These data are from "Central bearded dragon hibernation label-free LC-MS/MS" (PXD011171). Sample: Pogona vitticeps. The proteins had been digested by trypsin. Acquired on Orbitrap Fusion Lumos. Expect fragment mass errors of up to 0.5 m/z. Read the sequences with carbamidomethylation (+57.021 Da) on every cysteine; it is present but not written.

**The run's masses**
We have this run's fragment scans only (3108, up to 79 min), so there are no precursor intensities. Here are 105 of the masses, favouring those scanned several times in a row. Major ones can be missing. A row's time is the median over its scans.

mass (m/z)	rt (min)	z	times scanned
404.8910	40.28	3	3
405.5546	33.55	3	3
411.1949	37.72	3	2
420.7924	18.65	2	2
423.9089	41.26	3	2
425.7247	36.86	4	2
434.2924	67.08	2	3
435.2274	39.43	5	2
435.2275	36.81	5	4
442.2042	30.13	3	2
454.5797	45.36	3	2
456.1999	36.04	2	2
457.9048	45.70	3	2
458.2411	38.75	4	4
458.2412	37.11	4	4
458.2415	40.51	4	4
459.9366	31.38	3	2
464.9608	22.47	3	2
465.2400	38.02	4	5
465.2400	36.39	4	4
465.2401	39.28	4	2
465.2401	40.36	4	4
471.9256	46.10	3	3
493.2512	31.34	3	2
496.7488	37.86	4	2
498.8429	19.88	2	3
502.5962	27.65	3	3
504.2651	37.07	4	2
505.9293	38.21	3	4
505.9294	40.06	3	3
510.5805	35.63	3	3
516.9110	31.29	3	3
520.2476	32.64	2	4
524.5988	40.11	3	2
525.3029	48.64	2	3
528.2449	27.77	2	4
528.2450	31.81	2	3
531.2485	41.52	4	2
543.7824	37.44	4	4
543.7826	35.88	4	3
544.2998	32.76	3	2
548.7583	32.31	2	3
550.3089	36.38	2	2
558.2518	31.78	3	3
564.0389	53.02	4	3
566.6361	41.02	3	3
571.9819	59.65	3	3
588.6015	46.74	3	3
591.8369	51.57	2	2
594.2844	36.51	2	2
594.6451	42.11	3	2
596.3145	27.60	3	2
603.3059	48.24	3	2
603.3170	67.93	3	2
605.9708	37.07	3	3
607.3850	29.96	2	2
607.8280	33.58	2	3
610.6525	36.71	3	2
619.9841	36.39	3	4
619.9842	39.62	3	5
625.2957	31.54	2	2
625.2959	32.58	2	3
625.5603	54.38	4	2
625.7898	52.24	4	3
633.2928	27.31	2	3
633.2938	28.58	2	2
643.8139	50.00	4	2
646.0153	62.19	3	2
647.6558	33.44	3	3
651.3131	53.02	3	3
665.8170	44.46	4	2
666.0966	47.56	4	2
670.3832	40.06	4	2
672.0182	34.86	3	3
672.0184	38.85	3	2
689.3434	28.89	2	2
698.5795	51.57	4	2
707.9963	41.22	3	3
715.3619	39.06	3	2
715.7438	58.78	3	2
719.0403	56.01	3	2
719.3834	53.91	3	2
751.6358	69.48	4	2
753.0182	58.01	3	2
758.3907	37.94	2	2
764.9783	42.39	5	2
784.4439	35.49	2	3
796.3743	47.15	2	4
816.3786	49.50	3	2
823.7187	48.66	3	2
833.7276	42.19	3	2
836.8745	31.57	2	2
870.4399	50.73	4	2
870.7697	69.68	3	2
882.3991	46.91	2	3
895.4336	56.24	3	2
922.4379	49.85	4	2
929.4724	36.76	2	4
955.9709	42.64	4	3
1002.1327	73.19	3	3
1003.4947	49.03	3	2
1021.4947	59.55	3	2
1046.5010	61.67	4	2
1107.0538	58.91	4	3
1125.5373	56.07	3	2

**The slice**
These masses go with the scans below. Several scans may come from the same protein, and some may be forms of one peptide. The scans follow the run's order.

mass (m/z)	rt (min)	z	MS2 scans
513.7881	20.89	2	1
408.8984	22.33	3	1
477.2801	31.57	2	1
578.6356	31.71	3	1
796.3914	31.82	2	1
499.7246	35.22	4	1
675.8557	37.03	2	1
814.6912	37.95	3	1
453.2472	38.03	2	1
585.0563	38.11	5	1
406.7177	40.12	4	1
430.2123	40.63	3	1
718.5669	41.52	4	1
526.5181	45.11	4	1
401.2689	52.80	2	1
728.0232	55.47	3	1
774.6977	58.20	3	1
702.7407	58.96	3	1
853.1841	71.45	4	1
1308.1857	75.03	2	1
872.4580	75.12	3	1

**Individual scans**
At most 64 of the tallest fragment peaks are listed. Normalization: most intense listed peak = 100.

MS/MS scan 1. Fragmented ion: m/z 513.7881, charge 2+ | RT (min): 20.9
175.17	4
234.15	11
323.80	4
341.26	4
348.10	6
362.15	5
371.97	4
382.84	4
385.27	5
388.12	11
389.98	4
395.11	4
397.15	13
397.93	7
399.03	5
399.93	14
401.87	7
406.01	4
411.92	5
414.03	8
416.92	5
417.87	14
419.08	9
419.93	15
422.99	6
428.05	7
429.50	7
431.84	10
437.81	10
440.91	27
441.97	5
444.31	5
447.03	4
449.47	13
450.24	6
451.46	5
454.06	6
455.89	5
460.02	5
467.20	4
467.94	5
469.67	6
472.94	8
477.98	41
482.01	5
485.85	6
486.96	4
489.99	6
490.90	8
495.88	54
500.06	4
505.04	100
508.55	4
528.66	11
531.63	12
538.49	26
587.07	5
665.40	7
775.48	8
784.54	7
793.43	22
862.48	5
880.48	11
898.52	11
Best hit: EIERHKSK (0.99)
Fragment matches: 234.15 = y2 | 362.15 = y3 | 784.54 = y6 | 449.47 = y7²⁺ | 665.40 = b5 | 793.43 = b6 | 880.48 = b7 | 775.48 = b6-H2O | 862.48 = b7-H2O | 505.04 = p-H2O²⁺

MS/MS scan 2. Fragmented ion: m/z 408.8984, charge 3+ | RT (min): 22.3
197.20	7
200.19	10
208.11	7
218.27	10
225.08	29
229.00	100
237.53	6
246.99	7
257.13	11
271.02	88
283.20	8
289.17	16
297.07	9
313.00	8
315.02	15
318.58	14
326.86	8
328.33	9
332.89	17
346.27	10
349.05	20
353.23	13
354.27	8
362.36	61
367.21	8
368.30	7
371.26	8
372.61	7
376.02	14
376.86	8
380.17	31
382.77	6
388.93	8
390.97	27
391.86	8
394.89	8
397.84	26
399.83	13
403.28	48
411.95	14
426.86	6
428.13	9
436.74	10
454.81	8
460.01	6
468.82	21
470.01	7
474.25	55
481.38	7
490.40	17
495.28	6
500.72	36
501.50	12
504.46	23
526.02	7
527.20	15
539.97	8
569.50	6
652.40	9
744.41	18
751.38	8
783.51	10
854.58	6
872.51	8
Best hit: SHKKGGGVAGGAAK (0.99)
Fragment matches: 289.17 = y3 | 346.27 = y4 | 403.28 = y5 | 474.25 = y6 | 744.41 = y10 | 372.61 = y10²⁺ | 872.51 = y11 | 436.74 = y11²⁺ | 500.72 = y12²⁺ | 569.50 = y13²⁺ | 380.17 = y13³⁺ | 225.08 = b2 | 353.23 = b3 | 481.38 = b4 | 652.40 = b7 | 326.86 = b7²⁺ | 751.38 = b8 | 411.95 = b9²⁺ | 468.82 = b11²⁺ | 504.46 = b12²⁺ | 539.97 = b13²⁺ | 367.21 = b8-H2O²⁺ | 495.28 = b12-H2O²⁺ | 197.20 = a2 | 218.27 = y2 or b7³⁺

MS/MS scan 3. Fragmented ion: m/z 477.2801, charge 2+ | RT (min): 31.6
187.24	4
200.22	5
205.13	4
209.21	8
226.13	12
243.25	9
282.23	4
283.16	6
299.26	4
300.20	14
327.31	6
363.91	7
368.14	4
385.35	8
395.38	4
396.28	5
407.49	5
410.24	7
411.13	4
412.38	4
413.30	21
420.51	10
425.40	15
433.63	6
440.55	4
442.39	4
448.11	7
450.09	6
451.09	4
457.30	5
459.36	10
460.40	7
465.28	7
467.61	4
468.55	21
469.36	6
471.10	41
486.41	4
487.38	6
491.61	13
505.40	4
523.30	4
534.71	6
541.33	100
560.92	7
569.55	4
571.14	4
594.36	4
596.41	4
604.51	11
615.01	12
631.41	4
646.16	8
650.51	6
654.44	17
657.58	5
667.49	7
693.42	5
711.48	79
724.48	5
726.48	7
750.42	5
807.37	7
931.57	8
Best hit: NKGIPATPR (0.85)
Fragment matches: 541.33 = y5 | 654.44 = y6 | 711.48 = y7 | 420.51 = y8²⁺ | 243.25 = b2 | 300.20 = b3 | 413.30 = b4 | 523.30 = y5-H2O | 693.42 = y7-H2O | 226.13 = b2-NH3 | 282.23 = b3-H2O | 283.16 = b3-NH3 | 395.38 = b4-H2O | 396.28 = b4-NH3 | 385.35 = a4 | 468.55 = p-H2O²⁺

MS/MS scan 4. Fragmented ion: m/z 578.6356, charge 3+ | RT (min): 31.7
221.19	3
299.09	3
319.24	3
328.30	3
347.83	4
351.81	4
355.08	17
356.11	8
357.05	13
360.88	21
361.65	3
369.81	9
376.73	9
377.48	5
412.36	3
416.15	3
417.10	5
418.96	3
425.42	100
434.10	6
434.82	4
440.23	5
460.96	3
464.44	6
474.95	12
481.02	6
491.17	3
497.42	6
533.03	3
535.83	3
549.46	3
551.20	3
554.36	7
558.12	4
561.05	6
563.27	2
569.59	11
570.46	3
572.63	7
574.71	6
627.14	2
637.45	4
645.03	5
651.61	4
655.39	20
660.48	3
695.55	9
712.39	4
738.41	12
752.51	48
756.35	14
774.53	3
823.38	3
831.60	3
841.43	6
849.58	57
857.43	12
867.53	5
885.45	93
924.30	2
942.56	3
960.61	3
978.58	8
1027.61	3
Best hit: RGPENTTEPPSAPRPK (0.99)
Fragment matches: 497.42 = y4 | 752.51 = y7 | 376.73 = y7²⁺ | 849.58 = y8 | 425.42 = y8²⁺ | 978.58 = y9 | 360.88 = y10³⁺ | 712.39 = y13²⁺ | 440.23 = b4 | 554.36 = b5 | 756.35 = b7 | 885.45 = b8 | 960.61 = y9-H2O | 738.41 = b7-H2O | 369.81 = b7-H2O²⁺ | 857.43 = a8 | 655.39 = b6 or y6

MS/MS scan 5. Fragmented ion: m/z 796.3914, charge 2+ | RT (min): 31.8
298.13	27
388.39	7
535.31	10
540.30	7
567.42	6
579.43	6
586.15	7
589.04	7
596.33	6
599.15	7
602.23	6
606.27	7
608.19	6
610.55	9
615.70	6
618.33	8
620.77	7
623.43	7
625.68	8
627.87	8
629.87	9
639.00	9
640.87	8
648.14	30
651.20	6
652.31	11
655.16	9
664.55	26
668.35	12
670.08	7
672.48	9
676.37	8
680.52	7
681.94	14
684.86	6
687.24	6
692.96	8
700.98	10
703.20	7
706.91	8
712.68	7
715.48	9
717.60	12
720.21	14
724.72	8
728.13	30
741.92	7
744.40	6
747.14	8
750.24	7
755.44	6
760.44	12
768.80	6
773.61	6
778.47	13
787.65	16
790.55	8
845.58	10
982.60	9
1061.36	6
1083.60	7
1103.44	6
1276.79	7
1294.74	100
Best hit: HCPNTHQSVVAVSR (0.99)
Fragment matches: 717.60 = y7 | 845.58 = y8 | 982.60 = y9 | 1083.60 = y10 | 1294.74 = y12 | 648.14 = y12²⁺ | 728.13 = y13²⁺ | 298.13 = b2 | 1276.79 = y12-H2O | 639.00 = y12-H2O²⁺ | 787.65 = p-H2O²⁺

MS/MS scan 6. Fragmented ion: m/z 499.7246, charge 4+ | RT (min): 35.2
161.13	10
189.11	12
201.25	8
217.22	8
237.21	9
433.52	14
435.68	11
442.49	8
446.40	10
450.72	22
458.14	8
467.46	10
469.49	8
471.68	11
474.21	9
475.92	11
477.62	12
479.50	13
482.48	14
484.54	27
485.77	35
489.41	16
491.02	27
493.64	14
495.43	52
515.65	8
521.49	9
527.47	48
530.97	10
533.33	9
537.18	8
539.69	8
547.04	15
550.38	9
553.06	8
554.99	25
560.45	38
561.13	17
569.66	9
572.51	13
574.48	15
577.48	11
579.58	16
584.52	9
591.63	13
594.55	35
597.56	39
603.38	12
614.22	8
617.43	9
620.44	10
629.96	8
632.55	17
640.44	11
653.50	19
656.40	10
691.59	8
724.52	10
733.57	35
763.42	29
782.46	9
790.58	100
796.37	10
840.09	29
Best hit: TSEVNCYRCGESGHLAR (0.99)
Fragment matches: 640.44 = y6 | 493.64 = y9²⁺ | 653.50 = y11²⁺ | 733.57 = y12²⁺ | 790.58 = y13²⁺ | 527.47 = y13³⁺ | 840.09 = y14²⁺ | 560.45 = y14³⁺ | 189.11 = b2 | 614.22 = b10²⁺ | 161.13 = a2 | 495.43 = p-H2O⁴⁺

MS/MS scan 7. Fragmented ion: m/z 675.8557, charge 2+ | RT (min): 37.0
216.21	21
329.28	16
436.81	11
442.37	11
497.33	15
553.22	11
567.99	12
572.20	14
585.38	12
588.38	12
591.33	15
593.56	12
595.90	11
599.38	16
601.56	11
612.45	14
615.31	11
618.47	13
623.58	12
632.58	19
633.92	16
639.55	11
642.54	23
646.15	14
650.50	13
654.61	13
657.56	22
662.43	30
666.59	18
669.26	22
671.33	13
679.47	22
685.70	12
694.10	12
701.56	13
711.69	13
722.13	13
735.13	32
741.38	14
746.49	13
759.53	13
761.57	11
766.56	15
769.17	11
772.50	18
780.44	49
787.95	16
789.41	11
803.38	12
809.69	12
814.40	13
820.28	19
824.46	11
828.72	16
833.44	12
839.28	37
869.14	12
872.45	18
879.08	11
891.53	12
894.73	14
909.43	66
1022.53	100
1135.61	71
Best hit: SKILETSCVSAR (0.99)
Fragment matches: 679.47 = y6 | 780.44 = y7 | 909.43 = y8 | 1022.53 = y9 | 1135.61 = y10 | 632.58 = y11²⁺ | 216.21 = b2 | 329.28 = b3 | 442.37 = b4 | 759.53 = b7 | 741.38 = b7-H2O | 891.53 = a8 or y8-H2O

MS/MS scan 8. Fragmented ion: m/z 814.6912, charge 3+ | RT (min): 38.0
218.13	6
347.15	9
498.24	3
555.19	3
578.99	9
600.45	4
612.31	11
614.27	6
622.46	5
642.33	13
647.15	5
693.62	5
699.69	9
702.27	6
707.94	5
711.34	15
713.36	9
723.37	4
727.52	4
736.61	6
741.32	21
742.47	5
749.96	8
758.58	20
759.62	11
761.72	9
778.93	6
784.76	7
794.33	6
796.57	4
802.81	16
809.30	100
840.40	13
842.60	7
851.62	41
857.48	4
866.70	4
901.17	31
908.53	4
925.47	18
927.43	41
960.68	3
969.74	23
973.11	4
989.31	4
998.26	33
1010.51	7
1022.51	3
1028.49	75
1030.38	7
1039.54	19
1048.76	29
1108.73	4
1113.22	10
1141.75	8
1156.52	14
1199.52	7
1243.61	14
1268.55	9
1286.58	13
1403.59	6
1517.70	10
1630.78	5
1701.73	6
Best hit: CGETGHVAINCSKTSEVNCYR (0.99)
Fragment matches: 498.24 = y3 | 612.31 = y4 | 711.34 = y5 | 840.40 = y6 | 927.43 = y7 | 1028.49 = y8 | 1156.52 = y9 | 578.99 = y9²⁺ | 1243.61 = y10 | 622.46 = y10²⁺ | 1403.59 = y11 | 1517.70 = y12 | 1630.78 = y13 | 1701.73 = y14 | 851.62 = y14²⁺ | 901.17 = y15²⁺ | 969.74 = y16²⁺ | 998.26 = y17²⁺ | 1048.76 = y18²⁺ | 699.69 = y18³⁺ | 1113.22 = y19²⁺ | 1141.75 = y20²⁺ | 761.72 = y20³⁺ | 218.13 = b2 | 347.15 = b3 | 642.33 = b6 | 741.32 = b7 | 925.47 = b9 | 1039.54 = b10 | 1199.52 = b11 | 600.45 = b11²⁺ | 1286.58 = b12 | 707.94 = b13²⁺ | 758.58 = b14²⁺ | 866.70 = b16²⁺ | 973.11 = b18²⁺ | 1010.51 = y8-H2O | 842.60 = y14-H2O²⁺ | 960.68 = y16-H2O²⁺ | 723.37 = b7-H2O | 794.33 = b8-H2O | 1022.51 = b10-NH3 | 1268.55 = b12-H2O | 857.48 = b16-H2O²⁺ | 713.36 = a7 | 742.47 = b7 M+1

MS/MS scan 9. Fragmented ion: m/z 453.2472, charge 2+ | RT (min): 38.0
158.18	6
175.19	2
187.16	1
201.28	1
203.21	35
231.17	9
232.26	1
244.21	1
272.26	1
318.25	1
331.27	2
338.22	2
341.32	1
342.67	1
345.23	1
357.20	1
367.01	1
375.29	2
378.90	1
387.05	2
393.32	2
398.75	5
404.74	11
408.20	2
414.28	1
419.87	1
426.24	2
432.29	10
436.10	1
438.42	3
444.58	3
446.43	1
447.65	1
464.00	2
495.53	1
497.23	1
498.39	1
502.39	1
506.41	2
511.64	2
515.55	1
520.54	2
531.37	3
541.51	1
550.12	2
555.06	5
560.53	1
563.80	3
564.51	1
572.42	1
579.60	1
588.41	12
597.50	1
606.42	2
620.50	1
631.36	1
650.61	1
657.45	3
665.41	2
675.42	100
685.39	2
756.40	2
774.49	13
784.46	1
Best hit: MVSGVTVGR (0.99)
Fragment matches: 331.27 = y3 | 432.29 = y4 | 531.37 = y5 | 588.41 = y6 | 675.42 = y7 | 774.49 = y8 | 231.17 = b2 | 375.29 = b4 | 158.18 = y1-NH3 | 657.45 = y7-H2O | 203.21 = a2

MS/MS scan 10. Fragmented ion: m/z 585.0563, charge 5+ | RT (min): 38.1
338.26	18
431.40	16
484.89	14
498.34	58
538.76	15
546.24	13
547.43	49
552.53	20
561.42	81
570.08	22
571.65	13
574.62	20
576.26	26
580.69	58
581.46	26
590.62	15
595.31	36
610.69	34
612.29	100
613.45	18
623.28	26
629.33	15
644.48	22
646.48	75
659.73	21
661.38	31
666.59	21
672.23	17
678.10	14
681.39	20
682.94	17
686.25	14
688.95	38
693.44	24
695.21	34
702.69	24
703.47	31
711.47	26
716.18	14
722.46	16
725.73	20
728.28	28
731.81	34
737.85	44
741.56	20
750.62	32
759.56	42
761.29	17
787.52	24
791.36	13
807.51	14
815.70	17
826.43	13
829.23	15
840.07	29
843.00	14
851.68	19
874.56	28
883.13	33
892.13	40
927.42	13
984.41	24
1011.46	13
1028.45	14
Relative to scan 8, this peptide measures about 479.19 Da heavier. Recurring here: scan 8's y3, y4, y5, y8 and y14²⁺. Moved by the same mass, divided by the ion's charge: scan 8's b3 to 826.43 (b6 here), b11²⁺ to 840.07 (b14²⁺ here).
Best hit: CYRCGETGHVAINCSKTSEVNCYR (0.99)
Fragment matches: 338.26 = y2 | 498.34 = y3 | 612.29 = y4 | 711.47 = y5 | 1028.45 = y8 | 759.56 = y12²⁺ | 851.68 = y14²⁺ | 826.43 = b6 | 984.41 = b8 | 561.42 = b9²⁺ | 646.48 = b11²⁺ | 840.07 = b14²⁺ | 737.85 = b19³⁺ | 1011.46 = y8-NH3 | 623.28 = b4-NH3 | 927.42 = y7 or b7 | 613.45 = y4 M+1

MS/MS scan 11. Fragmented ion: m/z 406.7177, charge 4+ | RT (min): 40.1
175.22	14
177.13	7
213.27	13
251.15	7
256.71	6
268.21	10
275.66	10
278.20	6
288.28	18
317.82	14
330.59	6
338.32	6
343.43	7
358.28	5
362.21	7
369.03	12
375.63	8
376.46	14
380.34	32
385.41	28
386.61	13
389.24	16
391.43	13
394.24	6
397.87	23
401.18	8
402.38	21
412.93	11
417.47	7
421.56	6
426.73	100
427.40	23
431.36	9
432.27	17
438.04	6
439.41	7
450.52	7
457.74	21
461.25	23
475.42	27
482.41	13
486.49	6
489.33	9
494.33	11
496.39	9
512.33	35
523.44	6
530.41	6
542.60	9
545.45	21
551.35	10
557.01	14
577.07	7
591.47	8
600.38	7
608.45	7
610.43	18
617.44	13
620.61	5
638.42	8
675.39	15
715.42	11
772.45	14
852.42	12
Best hit: HKRPDFAPYSHLR (0.99)
Fragment matches: 175.22 = y1 | 288.28 = y2 | 213.27 = y3²⁺ | 512.33 = y4 | 256.71 = y4²⁺ | 675.39 = y5 | 338.32 = y5²⁺ | 772.45 = y6 | 317.82 = b5²⁺ | 391.43 = b6²⁺ | 852.42 = b7 | 426.73 = b7²⁺ | 475.42 = b8²⁺ | 557.01 = b9²⁺ | 600.38 = b10²⁺ | 494.33 = y4-H2O | 591.47 = b10-H2O²⁺ | 394.24 = a3 | 402.38 = p-H2O⁴⁺

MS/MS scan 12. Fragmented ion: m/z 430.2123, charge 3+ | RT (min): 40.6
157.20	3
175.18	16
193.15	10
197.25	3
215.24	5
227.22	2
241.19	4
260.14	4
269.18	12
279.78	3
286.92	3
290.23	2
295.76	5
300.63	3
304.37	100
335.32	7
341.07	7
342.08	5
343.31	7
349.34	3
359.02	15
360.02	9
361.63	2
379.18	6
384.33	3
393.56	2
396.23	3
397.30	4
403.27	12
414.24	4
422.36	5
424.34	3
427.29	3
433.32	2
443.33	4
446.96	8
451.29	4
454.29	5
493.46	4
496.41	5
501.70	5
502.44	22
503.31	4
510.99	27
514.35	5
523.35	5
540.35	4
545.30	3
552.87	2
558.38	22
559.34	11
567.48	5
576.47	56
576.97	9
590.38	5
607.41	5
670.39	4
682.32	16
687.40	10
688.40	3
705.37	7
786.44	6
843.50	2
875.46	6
Best hit: HMQGIDFRER (0.99)
Fragment matches: 175.18 = y1 | 607.41 = y4 | 446.96 = y7²⁺ | 510.99 = y8²⁺ | 576.47 = y9²⁺ | 269.18 = b2 | 397.30 = b3 | 454.29 = b4 | 682.32 = b6 | 157.20 = y1-H2O | 443.33 = y3-NH3 | 590.38 = y4-NH3 | 379.18 = b3-H2O | 241.19 = a2 | 304.37 = y4²⁺ or y2

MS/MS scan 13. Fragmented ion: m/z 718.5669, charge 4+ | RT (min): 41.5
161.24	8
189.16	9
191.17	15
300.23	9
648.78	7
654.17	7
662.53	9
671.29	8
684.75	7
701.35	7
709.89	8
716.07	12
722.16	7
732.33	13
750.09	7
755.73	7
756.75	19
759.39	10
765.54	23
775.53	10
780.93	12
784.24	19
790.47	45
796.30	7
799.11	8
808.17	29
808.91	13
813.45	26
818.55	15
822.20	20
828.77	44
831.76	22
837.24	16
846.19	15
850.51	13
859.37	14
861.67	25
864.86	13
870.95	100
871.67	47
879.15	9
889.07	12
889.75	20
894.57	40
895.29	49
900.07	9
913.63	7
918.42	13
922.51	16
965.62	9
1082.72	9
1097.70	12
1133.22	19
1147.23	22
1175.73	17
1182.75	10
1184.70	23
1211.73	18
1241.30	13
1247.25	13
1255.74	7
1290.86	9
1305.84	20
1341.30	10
Best hit: TSEVNCYRCGESGHLARECTIEATA (0.90)
Fragment matches: 191.17 = y2 | 765.54 = y7 | 894.57 = y8 | 895.29 = y23³⁺ | 189.16 = b2 | 756.75 = b19³⁺ | 1184.70 = b20²⁺ | 790.47 = b20³⁺ | 1241.30 = b21²⁺ | 1305.84 = b22²⁺ | 870.95 = b22³⁺ | 1341.30 = b23²⁺ | 300.23 = b3-H2O | 1175.73 = b20-H2O²⁺ | 161.24 = a2

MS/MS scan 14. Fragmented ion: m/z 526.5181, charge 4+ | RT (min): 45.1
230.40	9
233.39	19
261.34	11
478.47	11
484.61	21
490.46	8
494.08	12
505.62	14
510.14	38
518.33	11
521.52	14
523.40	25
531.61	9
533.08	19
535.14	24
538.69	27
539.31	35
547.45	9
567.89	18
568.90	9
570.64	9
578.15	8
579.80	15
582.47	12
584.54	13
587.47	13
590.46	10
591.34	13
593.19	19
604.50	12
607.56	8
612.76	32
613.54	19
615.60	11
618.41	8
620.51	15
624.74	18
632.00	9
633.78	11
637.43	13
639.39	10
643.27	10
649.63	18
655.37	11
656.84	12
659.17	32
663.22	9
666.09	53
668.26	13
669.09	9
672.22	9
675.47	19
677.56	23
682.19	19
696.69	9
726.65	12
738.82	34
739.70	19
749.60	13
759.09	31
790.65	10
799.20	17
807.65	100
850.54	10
Best hit: TKPYPWGDGNHTLLHNPR (0.99)
Fragment matches: 523.40 = y4 | 749.60 = y6 | 850.54 = y7 | 579.80 = y10²⁺ | 637.43 = y11²⁺ | 666.09 = y12²⁺ | 759.09 = y13²⁺ | 807.65 = y14²⁺

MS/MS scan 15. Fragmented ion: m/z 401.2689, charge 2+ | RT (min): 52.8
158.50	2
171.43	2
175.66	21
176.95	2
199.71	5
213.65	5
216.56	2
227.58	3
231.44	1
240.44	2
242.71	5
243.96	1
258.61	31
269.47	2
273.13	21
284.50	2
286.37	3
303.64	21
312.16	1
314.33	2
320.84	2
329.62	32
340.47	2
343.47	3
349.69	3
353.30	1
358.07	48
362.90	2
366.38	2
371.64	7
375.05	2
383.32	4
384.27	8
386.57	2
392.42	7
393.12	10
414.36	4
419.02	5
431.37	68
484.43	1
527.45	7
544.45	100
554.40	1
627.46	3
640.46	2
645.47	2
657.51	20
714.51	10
Best hit: SGILKRK (0.40); alternatively SGLIKRK (0.40)
Fragment matches (top candidate): 431.37 = y3 | 544.45 = y4 | 273.13 = y4²⁺ | 657.51 = y5 | 329.62 = y5²⁺ | 714.51 = y6 | 358.07 = y6²⁺ | 414.36 = y3-NH3 | 527.45 = y4-NH3 | 627.46 = a6 | 392.42 = p-H2O²⁺ | 393.12 = p-NH3²⁺

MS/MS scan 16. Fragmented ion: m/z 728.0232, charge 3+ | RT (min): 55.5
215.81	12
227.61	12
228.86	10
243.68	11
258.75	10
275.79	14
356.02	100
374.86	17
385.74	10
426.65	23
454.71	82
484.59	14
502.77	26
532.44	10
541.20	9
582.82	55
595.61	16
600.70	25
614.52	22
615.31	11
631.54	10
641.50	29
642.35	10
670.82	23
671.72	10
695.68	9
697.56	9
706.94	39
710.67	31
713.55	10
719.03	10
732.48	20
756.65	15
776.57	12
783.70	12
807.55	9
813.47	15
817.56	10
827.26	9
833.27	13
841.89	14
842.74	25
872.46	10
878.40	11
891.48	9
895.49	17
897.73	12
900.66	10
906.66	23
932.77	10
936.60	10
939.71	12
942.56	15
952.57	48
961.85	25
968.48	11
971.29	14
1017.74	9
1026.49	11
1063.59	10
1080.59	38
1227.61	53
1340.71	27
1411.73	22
Best hit: IEQEGDVALFQGYHSYAVR (0.99)
Fragment matches: 732.48 = y6 | 895.49 = y7 | 952.57 = y8 | 1080.59 = y9 | 1227.61 = y10 | 614.52 = y10²⁺ | 1340.71 = y11 | 670.82 = y11²⁺ | 1411.73 = y12 | 813.47 = y14²⁺ | 841.89 = y15²⁺ | 906.66 = y16²⁺ | 1063.59 = y9-NH3 | 697.56 = y12-H2O²⁺

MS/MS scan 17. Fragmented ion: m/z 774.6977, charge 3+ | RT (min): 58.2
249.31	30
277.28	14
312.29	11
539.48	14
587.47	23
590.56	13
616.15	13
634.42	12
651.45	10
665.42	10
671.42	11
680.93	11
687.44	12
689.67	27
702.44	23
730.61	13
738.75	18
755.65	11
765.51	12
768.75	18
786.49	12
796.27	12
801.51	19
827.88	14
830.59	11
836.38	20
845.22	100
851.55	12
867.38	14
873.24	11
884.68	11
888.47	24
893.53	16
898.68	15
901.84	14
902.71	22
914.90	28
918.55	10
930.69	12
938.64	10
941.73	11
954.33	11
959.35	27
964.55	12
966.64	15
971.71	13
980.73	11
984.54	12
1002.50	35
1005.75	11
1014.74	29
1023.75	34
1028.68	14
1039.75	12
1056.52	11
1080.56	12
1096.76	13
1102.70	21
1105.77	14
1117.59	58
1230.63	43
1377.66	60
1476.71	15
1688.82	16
Best hit: IYENNPDVFIDNSVDHFQR (0.99)
Fragment matches: 587.47 = y4 | 702.44 = y5 | 801.51 = y6 | 888.47 = y7 | 1002.50 = y8 | 1117.59 = y9 | 1230.63 = y10 | 616.15 = y10²⁺ | 1377.66 = y11 | 689.67 = y11²⁺ | 1476.71 = y12 | 796.27 = y13²⁺ | 1688.82 = y14 | 845.22 = y14²⁺ | 901.84 = y15²⁺ | 959.35 = y16²⁺ | 1023.75 = y17²⁺ | 277.28 = b2 | 634.42 = b5 | 984.54 = y8-H2O | 249.31 = a2 | 768.75 = p-H2O³⁺

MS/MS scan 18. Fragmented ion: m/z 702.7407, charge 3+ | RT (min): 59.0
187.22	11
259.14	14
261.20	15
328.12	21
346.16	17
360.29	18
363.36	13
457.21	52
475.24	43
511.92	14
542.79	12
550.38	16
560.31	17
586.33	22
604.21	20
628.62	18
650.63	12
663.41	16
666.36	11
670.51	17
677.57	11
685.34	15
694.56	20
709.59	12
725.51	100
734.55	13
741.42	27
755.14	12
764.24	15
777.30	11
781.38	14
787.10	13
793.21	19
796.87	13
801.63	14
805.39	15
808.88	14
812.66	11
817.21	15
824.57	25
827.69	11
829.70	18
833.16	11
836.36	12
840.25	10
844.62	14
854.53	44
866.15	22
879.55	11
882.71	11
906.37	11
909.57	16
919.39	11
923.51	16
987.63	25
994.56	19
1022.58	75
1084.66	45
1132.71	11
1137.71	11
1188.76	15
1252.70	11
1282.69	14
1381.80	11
Best hit: IGPSRTEIPAPYVPIQVIR (0.99)
Fragment matches: 725.51 = y6 | 363.36 = y6²⁺ | 824.57 = y7 | 987.63 = y8 | 1084.66 = y9 | 542.79 = y9²⁺ | 1252.70 = y11 | 741.42 = b7 | 854.53 = b8 | 1022.58 = b10 | 511.92 = b10²⁺ | 560.31 = b11²⁺ | 1282.69 = b12 | 1381.80 = b13

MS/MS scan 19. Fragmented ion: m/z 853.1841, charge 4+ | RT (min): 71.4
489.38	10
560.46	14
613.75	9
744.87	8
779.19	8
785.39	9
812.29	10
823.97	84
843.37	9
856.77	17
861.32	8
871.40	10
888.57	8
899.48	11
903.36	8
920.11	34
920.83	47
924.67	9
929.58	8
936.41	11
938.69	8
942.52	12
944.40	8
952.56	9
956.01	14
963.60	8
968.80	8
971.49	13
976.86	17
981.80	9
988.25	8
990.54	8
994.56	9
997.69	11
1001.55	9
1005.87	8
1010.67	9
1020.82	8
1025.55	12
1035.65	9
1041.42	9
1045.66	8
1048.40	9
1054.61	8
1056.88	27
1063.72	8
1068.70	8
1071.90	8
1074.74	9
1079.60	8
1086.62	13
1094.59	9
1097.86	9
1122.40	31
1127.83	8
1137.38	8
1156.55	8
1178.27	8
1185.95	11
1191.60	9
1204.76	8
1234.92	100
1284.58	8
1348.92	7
Best hit: TSFYSQEVPQMCIPGKIEEVVLEARTIER (0.99)
Fragment matches: 1086.62 = y9 | 779.19 = y13²⁺ | 920.11 = y16²⁺ | 976.86 = y17²⁺ | 1056.88 = y18²⁺ | 1122.40 = y19²⁺ | 1234.92 = y21²⁺ | 1284.58 = y22²⁺ | 1348.92 = y23²⁺ | 971.49 = y25³⁺ | 1074.74 = y27³⁺ | 942.52 = b8 | 1068.70 = y9-H2O | 843.37 = b7 or y14²⁺

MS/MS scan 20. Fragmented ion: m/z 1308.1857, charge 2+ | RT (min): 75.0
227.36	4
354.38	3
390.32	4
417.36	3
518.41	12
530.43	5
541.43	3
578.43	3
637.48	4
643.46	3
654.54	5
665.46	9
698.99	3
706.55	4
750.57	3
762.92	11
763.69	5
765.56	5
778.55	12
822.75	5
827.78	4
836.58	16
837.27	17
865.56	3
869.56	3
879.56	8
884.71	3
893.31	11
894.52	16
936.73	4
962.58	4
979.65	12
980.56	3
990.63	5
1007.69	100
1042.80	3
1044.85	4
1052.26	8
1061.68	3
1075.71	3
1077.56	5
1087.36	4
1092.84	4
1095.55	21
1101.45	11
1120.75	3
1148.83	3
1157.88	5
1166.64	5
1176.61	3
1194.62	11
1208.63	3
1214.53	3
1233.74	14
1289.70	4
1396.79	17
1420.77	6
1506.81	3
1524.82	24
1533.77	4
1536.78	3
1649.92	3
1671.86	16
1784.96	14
Best hit: KGPAPSNLEIPEYQFISDDVILLG (0.99)
Fragment matches: 354.38 = b4 | 765.56 = b8 | 894.52 = b9 | 1007.69 = b10 | 1233.74 = b12 | 1396.79 = b13 | 1524.82 = b14 | 762.92 = b14²⁺ | 1671.86 = b15 | 836.58 = b15²⁺ | 1784.96 = b16 | 893.31 = b16²⁺ | 990.63 = b10-NH3 | 1506.81 = b14-H2O | 979.65 = a10

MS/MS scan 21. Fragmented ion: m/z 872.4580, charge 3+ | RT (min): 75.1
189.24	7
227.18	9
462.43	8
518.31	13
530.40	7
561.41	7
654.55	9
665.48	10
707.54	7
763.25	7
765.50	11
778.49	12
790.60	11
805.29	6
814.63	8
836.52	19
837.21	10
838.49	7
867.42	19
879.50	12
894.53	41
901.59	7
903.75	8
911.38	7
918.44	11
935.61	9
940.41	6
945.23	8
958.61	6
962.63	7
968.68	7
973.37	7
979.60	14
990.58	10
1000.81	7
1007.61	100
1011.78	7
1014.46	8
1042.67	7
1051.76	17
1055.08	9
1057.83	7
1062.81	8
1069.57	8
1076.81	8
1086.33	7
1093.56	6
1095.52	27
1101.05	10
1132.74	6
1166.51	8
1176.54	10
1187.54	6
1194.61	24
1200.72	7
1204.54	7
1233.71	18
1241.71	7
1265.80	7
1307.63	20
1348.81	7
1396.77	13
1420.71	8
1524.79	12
Same neutral mass as scan 20, at another charge and at about the same time. Recurring here: that scan's b8, b9, b10, b12, b13, b14 and b15²⁺.
Best hit: KGPAPSNLEIPEYQFISDDVILLG (0.90)
Fragment matches: 189.24 = y2 | 765.50 = b8 | 894.53 = b9 | 1007.61 = b10 | 1233.71 = b12 | 1396.77 = b13 | 1524.79 = b14 | 836.52 = b15²⁺ | 1051.76 = b19²⁺ | 1101.05 = b20²⁺ | 990.58 = b10-NH3 | 1042.67 = b19-H2O²⁺ | 979.60 = a10

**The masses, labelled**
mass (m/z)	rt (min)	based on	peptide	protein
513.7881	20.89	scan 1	EIERHKSK	ATP5IF1
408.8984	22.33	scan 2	SHKKGGGVAGGAAK	H1-10
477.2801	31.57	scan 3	NKGIPATPR	AGL
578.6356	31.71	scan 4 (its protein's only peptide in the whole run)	RGPENTTEPPSAPRPK	ALPK3 (rests on one peptide)
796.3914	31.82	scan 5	HCPNTHQSVVAVSR	AGL
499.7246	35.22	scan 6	TSEVNCYRCGESGHLAR	CNBP
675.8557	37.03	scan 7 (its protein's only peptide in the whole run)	SKILETSCVSAR	MLIP (rests on one peptide)
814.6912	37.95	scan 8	CGETGHVAINCSKTSEVNCYR	CNBP
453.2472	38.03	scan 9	MVSGVTVGR	MYOZ1
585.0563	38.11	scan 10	CYRCGETGHVAINCSKTSEVNCYR	CNBP
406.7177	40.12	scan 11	HKRPDFAPYSHLR	COX6A2
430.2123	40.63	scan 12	HMQGIDFRER	AGL
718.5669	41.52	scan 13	TSEVNCYRCGESGHLARECTIEATA	CNBP
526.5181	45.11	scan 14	TKPYPWGDGNHTLLHNPR	COX6A2
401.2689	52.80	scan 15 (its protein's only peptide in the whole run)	SGILKRK (I or L uncertain)	CSRNP3 (rests on one peptide)
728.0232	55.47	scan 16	IEQEGDVALFQGYHSYAVR	JPH2
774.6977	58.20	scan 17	IYENNPDVFIDNSVDHFQR	MYOZ1
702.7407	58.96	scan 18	IGPSRTEIPAPYVPIQVIR	BAG3
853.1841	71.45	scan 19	TSFYSQEVPQMCIPGKIEEVVLEARTIER	AGL
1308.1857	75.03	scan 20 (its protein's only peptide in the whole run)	KGPAPSNLEIPEYQFISDDVILLG	UQCRFS1 (rests on one peptide)
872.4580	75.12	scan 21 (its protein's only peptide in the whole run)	KGPAPSNLEIPEYQFISDDVILLG	UQCRFS1 (rests on one peptide)

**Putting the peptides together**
- Scans 3, 5, 12 and 19: 4 peptides of Glycogen debranching enzyme (AGL, A0A6J0UQ06). These scans cover residues 734-747, 755-783, 1210-1219 and 1270-1278 of its 1531 residues.
- Scans 6, 8, 10 and 13: 4 peptides of CCHC-type zinc finger nucleic acid binding protein (CNBP, A0A6J0UBS2). These scans cover residues 131-171 of its 171 residues.
- Scans 9 and 17: 2 peptides of Myozenin-1 isoform X1 (MYOZ1, A0A6J0TEF1). These scans cover residues 73-91 and 112-120 of its 308 residues.
- Scans 11 and 14: 2 peptides of Cytochrome c oxidase subunit 6A2, mitochondrial (COX6A2, A0A6J0UQL2). These scans cover residues 64-76 and 79-96 of its 111 residues.